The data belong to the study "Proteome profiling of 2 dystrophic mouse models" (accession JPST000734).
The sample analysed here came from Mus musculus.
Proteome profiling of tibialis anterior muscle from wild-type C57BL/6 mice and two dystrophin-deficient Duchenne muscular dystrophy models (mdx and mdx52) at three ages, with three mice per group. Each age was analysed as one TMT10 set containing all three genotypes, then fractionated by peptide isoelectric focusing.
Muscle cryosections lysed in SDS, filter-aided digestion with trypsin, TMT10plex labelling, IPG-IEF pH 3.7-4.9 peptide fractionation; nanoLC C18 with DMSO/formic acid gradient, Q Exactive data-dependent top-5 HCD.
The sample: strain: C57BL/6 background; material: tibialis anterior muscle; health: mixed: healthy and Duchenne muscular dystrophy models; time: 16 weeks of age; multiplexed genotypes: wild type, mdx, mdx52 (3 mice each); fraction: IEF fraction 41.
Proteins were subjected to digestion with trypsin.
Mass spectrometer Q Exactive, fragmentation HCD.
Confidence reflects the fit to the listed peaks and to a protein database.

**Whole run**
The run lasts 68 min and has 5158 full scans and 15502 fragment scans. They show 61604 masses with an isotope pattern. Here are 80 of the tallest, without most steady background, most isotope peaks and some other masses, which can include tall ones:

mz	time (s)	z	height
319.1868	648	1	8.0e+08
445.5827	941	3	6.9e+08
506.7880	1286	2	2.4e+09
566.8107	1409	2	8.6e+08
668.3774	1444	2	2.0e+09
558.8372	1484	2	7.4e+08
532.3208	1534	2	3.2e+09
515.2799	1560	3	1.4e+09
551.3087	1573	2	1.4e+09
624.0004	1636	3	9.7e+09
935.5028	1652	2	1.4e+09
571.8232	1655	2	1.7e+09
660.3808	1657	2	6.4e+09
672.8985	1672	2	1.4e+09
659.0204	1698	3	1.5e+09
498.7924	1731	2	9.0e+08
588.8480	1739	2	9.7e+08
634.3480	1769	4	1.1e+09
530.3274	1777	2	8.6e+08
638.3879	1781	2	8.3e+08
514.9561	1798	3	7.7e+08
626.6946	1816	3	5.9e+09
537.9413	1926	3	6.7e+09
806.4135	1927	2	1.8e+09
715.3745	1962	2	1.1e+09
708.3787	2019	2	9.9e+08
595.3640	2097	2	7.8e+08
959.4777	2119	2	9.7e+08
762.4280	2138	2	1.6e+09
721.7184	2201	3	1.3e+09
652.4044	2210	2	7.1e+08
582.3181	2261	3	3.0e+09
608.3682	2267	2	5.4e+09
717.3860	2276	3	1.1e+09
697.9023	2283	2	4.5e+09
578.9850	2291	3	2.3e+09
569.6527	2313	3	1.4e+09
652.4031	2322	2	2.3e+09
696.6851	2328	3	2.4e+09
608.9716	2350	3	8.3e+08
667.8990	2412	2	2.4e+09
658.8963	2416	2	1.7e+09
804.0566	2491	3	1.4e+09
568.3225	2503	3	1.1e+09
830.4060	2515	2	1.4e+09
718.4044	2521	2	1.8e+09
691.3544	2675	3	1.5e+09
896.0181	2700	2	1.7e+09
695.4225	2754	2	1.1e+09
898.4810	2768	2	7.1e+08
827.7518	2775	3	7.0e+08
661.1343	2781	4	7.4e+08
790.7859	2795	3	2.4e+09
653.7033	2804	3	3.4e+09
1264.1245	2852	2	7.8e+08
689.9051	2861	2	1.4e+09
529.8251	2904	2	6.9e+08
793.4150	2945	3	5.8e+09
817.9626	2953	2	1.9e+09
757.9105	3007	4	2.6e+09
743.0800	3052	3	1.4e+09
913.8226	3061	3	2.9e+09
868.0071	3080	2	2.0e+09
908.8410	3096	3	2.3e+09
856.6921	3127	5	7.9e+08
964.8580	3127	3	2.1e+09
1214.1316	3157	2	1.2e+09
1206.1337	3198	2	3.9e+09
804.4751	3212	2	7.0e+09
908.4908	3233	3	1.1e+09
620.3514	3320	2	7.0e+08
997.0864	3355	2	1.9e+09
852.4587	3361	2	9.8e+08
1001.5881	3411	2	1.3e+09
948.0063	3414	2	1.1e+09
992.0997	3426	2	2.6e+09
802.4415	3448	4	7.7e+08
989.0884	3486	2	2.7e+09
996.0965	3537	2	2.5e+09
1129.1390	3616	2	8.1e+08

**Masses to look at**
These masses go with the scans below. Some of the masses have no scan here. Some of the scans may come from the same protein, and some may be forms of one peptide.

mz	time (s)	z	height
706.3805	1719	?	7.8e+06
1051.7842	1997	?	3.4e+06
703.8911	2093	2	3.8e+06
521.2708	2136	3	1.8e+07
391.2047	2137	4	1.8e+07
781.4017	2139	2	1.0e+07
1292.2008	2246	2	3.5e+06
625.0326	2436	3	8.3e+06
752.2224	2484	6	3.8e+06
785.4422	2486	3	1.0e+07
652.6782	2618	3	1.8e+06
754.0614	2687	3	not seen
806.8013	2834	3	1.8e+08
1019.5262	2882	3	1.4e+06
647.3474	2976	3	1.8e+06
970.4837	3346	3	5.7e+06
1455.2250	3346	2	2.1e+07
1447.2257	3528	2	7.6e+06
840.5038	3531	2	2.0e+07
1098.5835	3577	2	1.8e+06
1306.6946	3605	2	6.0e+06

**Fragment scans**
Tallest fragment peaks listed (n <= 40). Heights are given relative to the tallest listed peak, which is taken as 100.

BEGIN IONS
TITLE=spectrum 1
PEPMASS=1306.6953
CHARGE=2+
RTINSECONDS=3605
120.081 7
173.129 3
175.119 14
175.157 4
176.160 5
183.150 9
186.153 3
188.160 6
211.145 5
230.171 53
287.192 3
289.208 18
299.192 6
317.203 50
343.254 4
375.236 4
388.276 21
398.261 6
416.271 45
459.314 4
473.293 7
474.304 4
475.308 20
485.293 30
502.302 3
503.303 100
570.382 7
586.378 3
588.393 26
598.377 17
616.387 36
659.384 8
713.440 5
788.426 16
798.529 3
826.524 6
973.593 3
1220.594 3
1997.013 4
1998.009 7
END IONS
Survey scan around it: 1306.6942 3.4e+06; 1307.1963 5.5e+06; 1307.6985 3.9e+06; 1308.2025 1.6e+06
Peak labels: 175.119 [y1] | 375.236 [y3] | 474.304 [y4] | 659.384 [y6] | 788.426 [y7] | 1997.013 [y18] | 317.203 [b1] | 416.271 [b2] | 503.303 [b3] | 616.387 [b4] | 713.440 [b5] | 826.524 [b6] | 973.593 [b7] | 398.261 [b2-H2O] | 485.293 [b3-H2O] | 598.377 [b4-H2O] | 289.208 [a1] | 388.276 [a2] | 475.308 [a3] | 588.393 [a4] | 798.529 [a6] | 183.150 [internal LP-CO] | 211.145 [internal LP] | 120.081 [immonium F] | 230.171 [tag ion] | 1998.009 [y18 isotope]
Possible peptides:
* (tmt)-SVSLPIFSSFVTSQDENAVSLR	99%
Protein: Ribosomal L1 domain-containing protein 1 (Rsl1d1, Q8BVY0)

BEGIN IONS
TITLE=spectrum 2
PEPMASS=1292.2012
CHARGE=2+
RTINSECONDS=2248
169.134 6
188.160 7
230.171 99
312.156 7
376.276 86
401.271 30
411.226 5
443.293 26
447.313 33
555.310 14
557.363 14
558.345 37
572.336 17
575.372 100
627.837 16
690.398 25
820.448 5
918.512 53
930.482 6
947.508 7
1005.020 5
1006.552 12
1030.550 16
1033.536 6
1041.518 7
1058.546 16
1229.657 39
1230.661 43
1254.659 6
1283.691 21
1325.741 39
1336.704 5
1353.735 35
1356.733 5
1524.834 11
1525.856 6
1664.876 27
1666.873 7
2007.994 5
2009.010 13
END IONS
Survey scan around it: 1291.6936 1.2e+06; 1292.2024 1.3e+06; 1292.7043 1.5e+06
Peak labels: 376.276 [y1] | 447.313 [y2] | 575.372 [y3] | 690.398 [y4] | 918.512 [y6] | 1033.536 [y7] | 1229.657 [y9] | 1524.834 [y12] | 443.293 [b2] | 572.336 [b3] | 930.482 [b7] | 1058.546 [b8] | 1254.659 [b10] | 627.837 [b10++] | 1353.735 [b11] | 1664.876 [b14] | 557.363 [y3-H2O] | 558.345 [y3-NH3] | 555.310 [b3-NH3] | 1041.518 [b8-NH3] | 1336.704 [b11-NH3] | 1030.550 [a8] | 1325.741 [a11] | 312.156 [internal PVD] | 411.226 [internal VPVD] | 230.171 [tag ion] | 1230.661 [y9 isotope]
Possible peptides:
* (tmt)-GREPSSSQPVVPVDVEDQAK(tmt) via the M+1 peak	99%
Protein: Pre-B-cell leukemia transcription factor-interacting protein 1 (Pbxip1, Q3TVI8)

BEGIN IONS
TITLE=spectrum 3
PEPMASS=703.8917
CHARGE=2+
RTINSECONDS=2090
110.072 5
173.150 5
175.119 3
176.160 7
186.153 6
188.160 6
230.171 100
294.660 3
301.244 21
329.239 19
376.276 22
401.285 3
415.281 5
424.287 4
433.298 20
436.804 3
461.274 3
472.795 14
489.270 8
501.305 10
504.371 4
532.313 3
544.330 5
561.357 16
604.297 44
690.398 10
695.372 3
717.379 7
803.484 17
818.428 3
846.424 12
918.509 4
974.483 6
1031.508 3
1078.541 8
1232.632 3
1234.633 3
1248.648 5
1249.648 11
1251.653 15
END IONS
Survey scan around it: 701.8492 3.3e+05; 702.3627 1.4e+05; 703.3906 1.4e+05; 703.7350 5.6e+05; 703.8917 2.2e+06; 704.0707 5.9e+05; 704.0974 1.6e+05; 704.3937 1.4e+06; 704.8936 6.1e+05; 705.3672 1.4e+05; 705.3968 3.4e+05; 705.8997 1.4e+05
Peak labels: 376.276 [y1] | 433.298 [y2] | 561.357 [y3] | 690.398 [y4] | 803.484 [y5] | 918.509 [y6] | 1078.541 [y7] | 329.239 [b1] | 489.270 [b2] | 604.297 [b3] | 717.379 [b4] | 846.424 [b5] | 974.483 [b6] | 1031.508 [b7] | 544.330 [y3-NH3] | 301.244 [a1] | 461.274 [a2] | 818.428 [a5] | 695.372 [precursor-NH3++] | 230.171 [tag ion]
Possible peptides:
* (tmt)-VC(cam)DLQ(deam)QGK(tmt)	99%
Protein: Myomesin 2 (Myom2, Q14BI5)

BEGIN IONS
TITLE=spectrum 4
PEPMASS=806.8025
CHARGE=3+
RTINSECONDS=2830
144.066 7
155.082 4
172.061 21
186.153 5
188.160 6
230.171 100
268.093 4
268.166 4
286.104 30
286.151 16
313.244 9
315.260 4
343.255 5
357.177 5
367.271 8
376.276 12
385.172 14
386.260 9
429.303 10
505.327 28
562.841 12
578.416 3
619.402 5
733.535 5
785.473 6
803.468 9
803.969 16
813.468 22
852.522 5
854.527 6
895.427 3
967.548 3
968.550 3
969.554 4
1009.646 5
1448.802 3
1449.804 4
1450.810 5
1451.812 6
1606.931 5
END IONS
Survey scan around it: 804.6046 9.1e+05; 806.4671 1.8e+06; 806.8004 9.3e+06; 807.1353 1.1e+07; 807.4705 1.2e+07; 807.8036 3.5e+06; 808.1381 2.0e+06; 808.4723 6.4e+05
Peak labels: 376.276 [y1] | 733.535 [y2] | 367.271 [y2++] | 1009.646 [y4] | 505.327 [y4++] | 562.841 [y5++] | 803.468 [y10++] | 813.468 [b5] | 967.548 [b7] | 785.473 [a5] | 268.166 [internal PGL] | 230.171 [tag ion] | 803.969 [y10++ isotope] | 968.550 [b7 isotope] | 969.554 [b7 2nd isotope]
Possible peptides:
* (tmt)-ANVAK(succ)PGLVDDFEK(tmt)K(tmt)	40%
Protein: ATP synthase peripheral stalk subunit d, mitochondrial (Atp5pd, Q9DCX2), if the peptide is right

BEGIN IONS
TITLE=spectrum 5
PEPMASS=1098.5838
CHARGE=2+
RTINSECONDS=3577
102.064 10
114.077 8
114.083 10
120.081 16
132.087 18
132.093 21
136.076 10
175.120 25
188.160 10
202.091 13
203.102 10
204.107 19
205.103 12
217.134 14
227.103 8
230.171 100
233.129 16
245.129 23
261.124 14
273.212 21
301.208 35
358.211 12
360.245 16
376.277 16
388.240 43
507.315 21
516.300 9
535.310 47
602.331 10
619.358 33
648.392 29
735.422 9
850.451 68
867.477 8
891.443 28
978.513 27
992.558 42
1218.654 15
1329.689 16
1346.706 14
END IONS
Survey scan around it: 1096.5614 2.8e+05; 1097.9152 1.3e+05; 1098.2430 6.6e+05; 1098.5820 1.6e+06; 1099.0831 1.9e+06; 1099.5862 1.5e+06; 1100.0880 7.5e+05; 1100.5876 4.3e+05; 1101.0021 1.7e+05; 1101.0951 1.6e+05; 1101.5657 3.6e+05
Peak labels: 175.120 [y1] | 619.358 [y5] | 992.558 [y8] | 1218.654 [y10] | 1346.706 [y11] | 301.208 [b1] | 388.240 [b2] | 535.310 [b3] | 648.392 [b4] | 735.422 [b5] | 850.451 [b6] | 978.513 [b7] | 358.211 [y3-NH3] | 602.331 [y5-NH3] | 1329.689 [y11-NH3] | 273.212 [a1] | 360.245 [a2] | 507.315 [a3] | 217.134 [internal PF-CO] | 227.103 [internal PE] | 233.129 [internal PY-CO] | 245.129 [internal PF] | 261.124 [internal PY] | 120.081 [immonium F] | 136.076 [immonium Y] | 230.171 [tag ion]
Possible peptides:
* (tmt)-ASFLSDQPEPYLPFLSR	99%
Protein: DENN domain-containing protein 5A (Dennd5a, Q6PAL8) (or a close relative)

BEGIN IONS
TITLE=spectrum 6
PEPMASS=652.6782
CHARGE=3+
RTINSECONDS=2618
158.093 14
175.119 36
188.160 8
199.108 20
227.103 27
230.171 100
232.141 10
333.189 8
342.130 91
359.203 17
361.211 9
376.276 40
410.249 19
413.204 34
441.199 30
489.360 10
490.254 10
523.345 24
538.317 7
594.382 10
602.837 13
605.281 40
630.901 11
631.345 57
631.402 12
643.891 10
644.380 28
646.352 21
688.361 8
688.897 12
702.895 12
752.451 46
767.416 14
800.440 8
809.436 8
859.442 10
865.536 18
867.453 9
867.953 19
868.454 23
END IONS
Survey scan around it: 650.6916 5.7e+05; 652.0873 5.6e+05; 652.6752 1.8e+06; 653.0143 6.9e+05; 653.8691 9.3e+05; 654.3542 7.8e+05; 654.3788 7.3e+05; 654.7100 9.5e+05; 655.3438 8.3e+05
Peak labels: 175.119 [y1] | 361.211 [b1] | 490.254 [b2] | 605.281 [b3] | 538.317 [b5++] | 602.837 [b6++] | 646.352 [b7++] | 702.895 [b8++] | 767.416 [b9++] | 158.093 [y1-NH3] | 359.203 [y3-CH4SO] | 688.361 [y6-CH4SO] | 631.345 [precursor-CH4SO+++] | 230.171 [tag ion]
Possible peptides:
* (tmt)-MEDIK(tmt)ESIETM(ox)R	99%
Protein: Transmembrane emp24 domain-containing protein 1 (Tmed1, Q3V009)

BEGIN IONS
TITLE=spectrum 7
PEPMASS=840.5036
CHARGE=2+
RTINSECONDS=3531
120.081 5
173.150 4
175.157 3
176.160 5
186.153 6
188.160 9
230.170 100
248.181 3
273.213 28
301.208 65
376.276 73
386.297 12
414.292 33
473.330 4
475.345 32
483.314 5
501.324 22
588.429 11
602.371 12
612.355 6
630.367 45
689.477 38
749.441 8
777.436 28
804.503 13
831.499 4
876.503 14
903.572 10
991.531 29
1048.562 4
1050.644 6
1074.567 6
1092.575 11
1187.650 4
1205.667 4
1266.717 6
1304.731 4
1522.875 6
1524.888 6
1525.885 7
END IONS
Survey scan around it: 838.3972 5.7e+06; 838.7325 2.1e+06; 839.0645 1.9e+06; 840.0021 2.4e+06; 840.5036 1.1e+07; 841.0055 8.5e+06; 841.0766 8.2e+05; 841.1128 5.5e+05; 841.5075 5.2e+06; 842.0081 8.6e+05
Peak labels: 376.276 [y1] | 475.345 [y2] | 588.429 [y3] | 689.477 [y4] | 804.503 [y5] | 903.572 [y6] | 1050.644 [y7] | 1266.717 [y9] | 301.208 [b1] | 414.292 [b2] | 501.324 [b3] | 630.367 [b4] | 777.436 [b5] | 876.503 [b6] | 991.531 [b7] | 1092.575 [b8] | 1205.667 [b9] | 1304.731 [b10] | 483.314 [b3-H2O] | 612.355 [b4-H2O] | 1074.567 [b8-H2O] | 1187.650 [b9-H2O] | 273.213 [a1] | 386.297 [a2] | 473.330 [a3] | 602.371 [a4] | 749.441 [a5] | 831.499 [precursor-H2O++] | 120.081 [immonium F] | 230.170 [tag ion]
Possible peptides:
* (tmt)-ALSEFVDTLVK(tmt)	99%
Protein: [Pyruvate dehydrogenase (acetyl-transferring)] kinase isozyme 4, mitochondrial (Pdk4, O70571)

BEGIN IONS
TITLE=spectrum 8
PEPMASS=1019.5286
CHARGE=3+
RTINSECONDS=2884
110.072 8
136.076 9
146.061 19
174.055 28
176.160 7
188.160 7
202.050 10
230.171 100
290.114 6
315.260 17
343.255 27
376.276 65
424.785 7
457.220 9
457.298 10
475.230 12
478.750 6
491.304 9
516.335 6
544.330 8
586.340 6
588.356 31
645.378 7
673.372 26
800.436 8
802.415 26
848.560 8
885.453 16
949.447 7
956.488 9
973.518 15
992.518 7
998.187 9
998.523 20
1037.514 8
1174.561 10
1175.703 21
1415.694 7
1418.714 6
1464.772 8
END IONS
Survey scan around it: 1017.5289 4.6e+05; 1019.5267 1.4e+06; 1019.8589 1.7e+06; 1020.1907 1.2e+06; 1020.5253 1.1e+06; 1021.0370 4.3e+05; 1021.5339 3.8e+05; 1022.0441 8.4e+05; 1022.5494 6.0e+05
Peak labels: 376.276 [y1] | 491.304 [y2] | 848.560 [y3] | 424.785 [y3++] | 1175.703 [y6] | 588.356 [y6++] | 1464.772 [y8] | 343.255 [b1] | 457.298 [b3] | 544.330 [b4] | 673.372 [b5] | 802.415 [b6] | 949.447 [b7] | 885.453 [b7-CH4SO] | 956.488 [b8-CH4SO] | 1174.561 [b9-CH4SO] | 1415.694 [b11-CH4SO] | 315.260 [a1] | 516.335 [a4] | 645.378 [a5] | 998.187 [precursor-CH4SO+++] | 290.114 [internal AW(diox)] | 800.436 [internal PTEK(tmt)D] | 230.171 [tag ion] | 998.523 [precursor-CH4SO+++ isotope]
Possible peptides:
* (tmt)-IGGSEEM(ox)AW(diox)LQIC(cam)EPTEK(tmt)DK(tmt)	85%
Protein: Myomesin 2 (Myom2, Q14BI5)

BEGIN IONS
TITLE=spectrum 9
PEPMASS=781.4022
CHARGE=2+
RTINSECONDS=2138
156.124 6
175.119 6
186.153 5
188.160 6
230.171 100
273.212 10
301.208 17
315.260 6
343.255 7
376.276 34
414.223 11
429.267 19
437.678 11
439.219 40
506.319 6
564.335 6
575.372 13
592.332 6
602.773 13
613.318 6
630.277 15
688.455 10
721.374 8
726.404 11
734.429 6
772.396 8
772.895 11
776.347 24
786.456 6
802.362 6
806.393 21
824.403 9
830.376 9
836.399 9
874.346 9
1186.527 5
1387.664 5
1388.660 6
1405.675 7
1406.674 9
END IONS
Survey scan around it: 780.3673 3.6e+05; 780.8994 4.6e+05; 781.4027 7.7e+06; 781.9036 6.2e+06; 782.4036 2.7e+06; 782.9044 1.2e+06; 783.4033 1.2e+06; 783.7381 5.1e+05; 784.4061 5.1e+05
Peak labels: 376.276 [y1] | 575.372 [y3] | 688.455 [y4] | 301.208 [b1] | 429.267 [b2] | 592.332 [b3] | 721.374 [b4] | 874.346 [b5] | 1186.527 [b8] | 824.403 [y5-NH3] | 273.212 [a1] | 564.335 [a3] | 772.396 [precursor-H2O++] | 772.895 [precursor-NH3++] | 230.171 [tag ion]
Possible peptides:
* (tmt)-AQYEDIAQK(tmt) plus a calcium ion in place of two protons (+37.947 Da), site not determined	90%
Protein: Keratin, type II cytoskeletal 1 (KRT1, P04264, Homo sapiens) (or a close relative), a common contaminant

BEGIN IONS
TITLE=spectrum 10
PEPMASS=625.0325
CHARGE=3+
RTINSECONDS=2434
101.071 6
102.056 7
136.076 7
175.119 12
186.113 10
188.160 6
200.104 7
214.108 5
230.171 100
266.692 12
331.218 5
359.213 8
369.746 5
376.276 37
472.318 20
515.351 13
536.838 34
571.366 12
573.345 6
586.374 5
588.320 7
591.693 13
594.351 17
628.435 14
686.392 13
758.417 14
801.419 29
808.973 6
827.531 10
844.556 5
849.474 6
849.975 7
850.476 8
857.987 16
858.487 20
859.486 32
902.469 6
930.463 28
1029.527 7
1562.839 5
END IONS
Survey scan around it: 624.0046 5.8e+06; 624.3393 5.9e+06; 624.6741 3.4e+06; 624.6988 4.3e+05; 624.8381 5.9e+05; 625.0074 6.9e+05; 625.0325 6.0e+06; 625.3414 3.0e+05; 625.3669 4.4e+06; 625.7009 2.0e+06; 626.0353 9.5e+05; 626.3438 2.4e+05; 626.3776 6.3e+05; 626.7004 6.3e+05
Peak labels: 376.276 [y1] | 266.692 [y2++] | 844.556 [y5] | 472.318 [y6++] | 536.838 [y7++] | 594.351 [y8++] | 571.366 [b2] | 686.392 [b3] | 801.419 [b4] | 930.463 [b5] | 1029.527 [b6] | 515.351 [y2-NH3] | 628.435 [y3-NH3] | 827.531 [y5-NH3] | 902.469 [a5] | 200.104 [internal AQ] | 101.071 [immonium Q] | 102.056 [immonium E] | 230.171 [tag ion]
Possible peptides:
* (tmt)-LK(succ)DDEVAQLRK(tmt)	90%
Protein: L-lactate dehydrogenase B chain (Ldhb, P16125)

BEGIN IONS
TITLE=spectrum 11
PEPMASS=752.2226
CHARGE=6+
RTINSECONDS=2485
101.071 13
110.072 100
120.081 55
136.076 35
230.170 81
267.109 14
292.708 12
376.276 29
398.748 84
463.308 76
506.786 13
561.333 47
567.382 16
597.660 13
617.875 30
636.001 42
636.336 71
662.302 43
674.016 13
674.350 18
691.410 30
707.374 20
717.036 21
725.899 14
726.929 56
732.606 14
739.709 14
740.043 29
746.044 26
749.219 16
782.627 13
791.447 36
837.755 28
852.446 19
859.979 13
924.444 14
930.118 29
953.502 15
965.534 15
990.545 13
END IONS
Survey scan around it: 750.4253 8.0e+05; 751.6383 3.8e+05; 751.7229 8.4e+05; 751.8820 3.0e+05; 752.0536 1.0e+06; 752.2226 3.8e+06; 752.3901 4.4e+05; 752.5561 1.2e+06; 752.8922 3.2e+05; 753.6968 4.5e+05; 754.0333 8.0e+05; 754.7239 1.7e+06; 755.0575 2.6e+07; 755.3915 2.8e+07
Peak labels: 376.276 [y1] | 463.308 [y2] | 707.374 [y4] | 561.333 [y6++] | 617.875 [y7++] | 691.410 [y8++] | 726.929 [y9++] | 791.447 [y10++] | 859.979 [y11++] | 292.708 [b3++] | 398.748 [b5++] | 506.786 [b7++] | 597.660 [b14+++] | 953.502 [b15++] | 636.001 [b15+++] | 674.016 [b16+++] | 930.118 [b22+++] | 567.382 [b3-NH3] | 725.899 [b11-NH3++] | 267.109 [internal HE] | 101.071 [immonium Q] | 110.072 [immonium H] | 120.081 [immonium F] | 136.076 [immonium Y] | 230.170 [tag ion] | 636.336 [b15+++ isotope] | 674.350 [b16+++ isotope]
Possible peptides:
* (tmt)-VVRPDSELGERPPEDNQSFQYDHEAFLGK(tmt)EDSK(tmt) via the M+2 peak	90%
Protein: Reticulocalbin-1 (Rcn1, Q05186)

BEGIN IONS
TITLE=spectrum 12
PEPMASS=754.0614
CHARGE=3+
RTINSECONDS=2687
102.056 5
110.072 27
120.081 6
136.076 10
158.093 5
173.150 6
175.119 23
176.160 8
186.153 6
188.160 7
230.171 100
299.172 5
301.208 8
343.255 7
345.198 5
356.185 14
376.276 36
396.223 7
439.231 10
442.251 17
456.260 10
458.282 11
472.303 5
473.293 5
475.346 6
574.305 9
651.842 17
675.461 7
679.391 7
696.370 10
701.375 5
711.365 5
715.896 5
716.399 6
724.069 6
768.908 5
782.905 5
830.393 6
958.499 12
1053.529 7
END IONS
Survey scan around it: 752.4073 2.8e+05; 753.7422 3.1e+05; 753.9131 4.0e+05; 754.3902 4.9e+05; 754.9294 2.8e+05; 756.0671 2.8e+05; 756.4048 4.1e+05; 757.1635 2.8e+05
Peak labels: 175.119 [y1] | 456.260 [y4] | 696.370 [y6] | 958.499 [y8] | 715.896 [y10++] | 442.251 [b2] | 830.393 [b5] | 651.842 [b7++] | 701.375 [b8++] | 782.905 [b9++] | 158.093 [y1-NH3] | 439.231 [y4-NH3] | 136.076 [immonium Y] | 230.171 [tag ion] | 716.399 [y10++ isotope]
Possible peptides:
* (tmt)-PDSWDK(tmt)DVYPE(me)PPSR	90%
Protein: NADH dehydrogenase [ubiquinone] 1 beta subcomplex subunit 10 (Ndufb10, Q9DCS9)

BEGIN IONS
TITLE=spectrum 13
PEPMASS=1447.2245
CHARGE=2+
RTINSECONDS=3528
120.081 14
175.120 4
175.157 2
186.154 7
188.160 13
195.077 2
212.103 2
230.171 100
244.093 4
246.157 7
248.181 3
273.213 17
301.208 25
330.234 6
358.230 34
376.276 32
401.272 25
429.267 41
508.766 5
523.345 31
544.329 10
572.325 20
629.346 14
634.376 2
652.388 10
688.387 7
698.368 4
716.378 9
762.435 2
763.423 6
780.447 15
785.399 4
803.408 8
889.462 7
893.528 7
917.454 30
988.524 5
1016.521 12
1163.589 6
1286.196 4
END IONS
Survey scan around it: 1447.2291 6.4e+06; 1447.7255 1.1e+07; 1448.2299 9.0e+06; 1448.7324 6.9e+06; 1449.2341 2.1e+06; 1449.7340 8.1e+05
Peak labels: 376.276 [y1] | 523.345 [y2] | 652.388 [y3] | 780.447 [y4] | 893.528 [y5] | 301.208 [b1] | 358.230 [b2] | 429.267 [b3] | 572.325 [b4] | 629.346 [b5] | 716.378 [b6] | 803.408 [b7] | 917.454 [b8] | 1016.521 [b9] | 1163.589 [b10] | 634.376 [y3-H2O] | 762.435 [y4-H2O] | 763.423 [y4-NH3] | 698.368 [b6-H2O] | 785.399 [b7-H2O] | 273.213 [a1] | 330.234 [a2] | 401.272 [a3] | 544.329 [a4] | 688.387 [a6] | 889.462 [a8] | 988.524 [a9] | 244.093 [internal DQ] | 120.081 [immonium F] | 230.171 [tag ion]
Possible peptides:
* (tmt)-AGAE(me)GSSNVFSMFDQTQIQEFK(tmt)	90%
Protein: Myosin regulatory light chain 11 (Myl11, P97457)

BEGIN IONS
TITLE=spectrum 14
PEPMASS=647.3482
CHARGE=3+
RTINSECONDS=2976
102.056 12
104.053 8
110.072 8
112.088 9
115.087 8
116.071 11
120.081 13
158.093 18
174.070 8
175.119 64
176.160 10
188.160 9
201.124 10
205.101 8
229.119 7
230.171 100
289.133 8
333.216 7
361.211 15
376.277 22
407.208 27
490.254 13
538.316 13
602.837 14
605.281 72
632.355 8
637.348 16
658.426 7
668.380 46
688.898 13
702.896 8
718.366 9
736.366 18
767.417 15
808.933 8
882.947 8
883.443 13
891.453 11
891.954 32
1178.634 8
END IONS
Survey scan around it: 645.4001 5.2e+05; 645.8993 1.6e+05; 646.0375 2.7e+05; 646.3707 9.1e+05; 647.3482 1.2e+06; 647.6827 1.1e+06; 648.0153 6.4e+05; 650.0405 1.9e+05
Against scan 6, this peptide measures about 15.99 Da lighter. The peaks in common include scan 6's b1, b2, b3, b5++, b6++, b8++, b9++ and y1.
Peak labels: 175.119 [y1] | 407.208 [y3] | 736.366 [y6] | 668.380 [y9++] | 361.211 [b1] | 490.254 [b2] | 605.281 [b3] | 718.366 [b4] | 538.316 [b5++] | 602.837 [b6++] | 702.896 [b8++] | 767.417 [b9++] | 158.093 [y1-NH3] | 289.133 [y2-NH3] | 637.348 [b7-H2O++] | 808.933 [b10-H2O++] | 333.216 [a1] | 201.124 [internal SI] | 229.119 [internal DI] | 102.056 [immonium E] | 104.053 [immonium M] | 112.088 [immonium R-NH3] | 230.171 [tag ion]
Possible peptides:
* (tmt)-MEDIK(tmt)ESIETMR	99%
Protein: Transmembrane emp24 domain-containing protein 1 (Tmed1, Q3V009)

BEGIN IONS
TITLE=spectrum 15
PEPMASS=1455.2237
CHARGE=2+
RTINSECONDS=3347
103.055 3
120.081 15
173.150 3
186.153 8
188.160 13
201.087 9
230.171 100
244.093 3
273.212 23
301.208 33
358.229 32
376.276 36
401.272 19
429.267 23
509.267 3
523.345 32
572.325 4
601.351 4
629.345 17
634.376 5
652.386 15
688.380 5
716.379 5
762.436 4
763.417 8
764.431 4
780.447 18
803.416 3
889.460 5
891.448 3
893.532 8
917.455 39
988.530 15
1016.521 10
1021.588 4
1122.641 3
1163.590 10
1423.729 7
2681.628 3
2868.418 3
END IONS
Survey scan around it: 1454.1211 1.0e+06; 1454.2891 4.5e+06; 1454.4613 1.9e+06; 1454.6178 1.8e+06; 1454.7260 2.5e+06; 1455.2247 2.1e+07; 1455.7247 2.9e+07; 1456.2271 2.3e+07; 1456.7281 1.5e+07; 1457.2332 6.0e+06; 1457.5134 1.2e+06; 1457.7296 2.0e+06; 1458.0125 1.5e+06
Relative to scan 13, the neutral mass is about 16.00 Da heavier. Shared peaks include that scan's b8, b9, b10, y1, y2, y3, y4 and y5.
Peak labels: 376.276 [y1] | 523.345 [y2] | 652.386 [y3] | 780.447 [y4] | 893.532 [y5] | 1021.588 [y6] | 1122.641 [y7] | 301.208 [b1] | 358.229 [b2] | 429.267 [b3] | 572.325 [b4] | 629.345 [b5] | 716.379 [b6] | 803.416 [b7] | 917.455 [b8] | 1016.521 [b9] | 1163.590 [b10] | 634.376 [y3-H2O] | 762.436 [y4-H2O] | 763.417 [y4-NH3] | 273.212 [a1] | 401.272 [a3] | 601.351 [a5] | 688.380 [a6] | 889.460 [a8] | 988.530 [a9] | 201.087 [internal E(me)G] | 244.093 [internal DQ] | 120.081 [immonium F] | 230.171 [tag ion]
Possible peptides:
* (tmt)-AGAE(me)GSSNVFSM(ox)FDQTQIQEFK(tmt)	90%
Protein: Myosin regulatory light chain 11 (Myl11, P97457)

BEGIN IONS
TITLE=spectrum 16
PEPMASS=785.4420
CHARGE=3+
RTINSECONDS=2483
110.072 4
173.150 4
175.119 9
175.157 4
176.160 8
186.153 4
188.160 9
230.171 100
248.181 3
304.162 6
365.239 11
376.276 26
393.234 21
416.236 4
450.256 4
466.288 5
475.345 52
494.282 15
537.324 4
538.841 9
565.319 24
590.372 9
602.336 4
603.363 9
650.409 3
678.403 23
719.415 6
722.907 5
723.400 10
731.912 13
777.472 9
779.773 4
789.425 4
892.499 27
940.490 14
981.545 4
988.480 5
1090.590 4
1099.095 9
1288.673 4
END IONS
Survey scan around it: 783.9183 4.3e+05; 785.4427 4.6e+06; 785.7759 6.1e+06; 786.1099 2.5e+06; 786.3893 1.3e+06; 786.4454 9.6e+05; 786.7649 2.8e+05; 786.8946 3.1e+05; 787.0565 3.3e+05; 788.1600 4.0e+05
Peak labels: 376.276 [y1] | 475.345 [y2] | 590.372 [y3] | 719.415 [y4] | 538.841 [y5++] | 603.363 [y6++] | 731.912 [y8++] | 789.425 [y9++] | 981.545 [y13++] | 393.234 [b1] | 494.282 [b2] | 565.319 [b3] | 678.403 [b4] | 777.472 [b5] | 892.499 [b6] | 940.490 [b12++] | 722.907 [y8-H2O++] | 723.400 [y8-NH3++] | 365.239 [a1] | 466.288 [a2] | 537.324 [a3] | 650.409 [a4] | 779.773 [precursor-NH3+++] | 602.336 [internal K(tmt)ED] | 230.171 [tag ion]
Possible peptides:
* (tmt)-YTALVDQEEK(tmt)EDVK(tmt)	99%
Protein: ATP synthase peripheral stalk subunit d, mitochondrial (Atp5pd, Q9DCX2)

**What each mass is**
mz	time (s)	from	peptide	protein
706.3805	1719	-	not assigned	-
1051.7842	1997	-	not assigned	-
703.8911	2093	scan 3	(tmt)-VC(cam)DLQ(deam)QGK(tmt)	Myom2
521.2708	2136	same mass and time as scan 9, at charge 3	(tmt)-AQYEDIAQK(tmt), carrying a calcium ion in place of two protons (+37.947 Da) at an undetermined site	KRT1 of Homo sapiens (or a close relative), a contaminant
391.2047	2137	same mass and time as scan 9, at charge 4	(tmt)-AQYEDIAQK(tmt), carrying a calcium ion in place of two protons (+37.947 Da) at an undetermined site	KRT1 of Homo sapiens (or a close relative), a contaminant
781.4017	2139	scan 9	(tmt)-AQYEDIAQK(tmt) and a calcium ion in place of two protons (+37.947 Da), position not fixed by the fragments	KRT1 of Homo sapiens (or a close relative), a contaminant
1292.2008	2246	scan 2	(tmt)-GREPSSSQPVVPVDVEDQAK(tmt) via the M+1 peak	Pbxip1
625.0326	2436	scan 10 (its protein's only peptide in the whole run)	(tmt)-LK(succ)DDEVAQLRK(tmt)	Ldhb (rests on one peptide)
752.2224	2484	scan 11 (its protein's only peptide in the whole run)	(tmt)-VVRPDSELGERPPEDNQSFQYDHEAFLGK(tmt)EDSK(tmt) via the M+2 peak	Rcn1 (rests on one peptide)
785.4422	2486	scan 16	(tmt)-YTALVDQEEK(tmt)EDVK(tmt)	Atp5pd
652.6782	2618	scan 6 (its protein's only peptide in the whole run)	(tmt)-MEDIK(tmt)ESIETM(ox)R	Tmed1 (rests on one peptide)
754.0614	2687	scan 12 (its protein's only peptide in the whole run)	(tmt)-PDSWDK(tmt)DVYPE(me)PPSR	Ndufb10 (rests on one peptide)
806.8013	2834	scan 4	(tmt)-ANVAK(succ)PGLVDDFEK(tmt)K(tmt) (only a guess)	Atp5pd, if the peptide is right
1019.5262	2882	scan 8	(tmt)-IGGSEEM(ox)AW(diox)LQIC(cam)EPTEK(tmt)DK(tmt)	Myom2
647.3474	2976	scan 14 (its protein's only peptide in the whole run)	(tmt)-MEDIK(tmt)ESIETMR	Tmed1 (rests on one peptide)
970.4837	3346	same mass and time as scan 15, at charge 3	(tmt)-AGAE(me)GSSNVFSM(ox)FDQTQIQEFK(tmt)	Myl11
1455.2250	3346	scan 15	(tmt)-AGAE(me)GSSNVFSM(ox)FDQTQIQEFK(tmt)	Myl11
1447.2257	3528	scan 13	(tmt)-AGAE(me)GSSNVFSMFDQTQIQEFK(tmt)	Myl11
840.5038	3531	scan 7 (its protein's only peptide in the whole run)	(tmt)-ALSEFVDTLVK(tmt)	Pdk4 (rests on one peptide)
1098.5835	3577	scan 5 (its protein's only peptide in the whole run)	(tmt)-ASFLSDQPEPYLPFLSR	Dennd5a (or a close relative) (rests on one peptide)
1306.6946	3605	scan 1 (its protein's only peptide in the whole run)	(tmt)-SVSLPIFSSFVTSQDENAVSLR	Rsl1d1 (rests on one peptide)

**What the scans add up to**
- Scans 3 and 8: 2 peptides of Myomesin 2 (Myom2, Q14BI5). These scans cover residues 874-881 and 1279-1298 of its 1463 residues.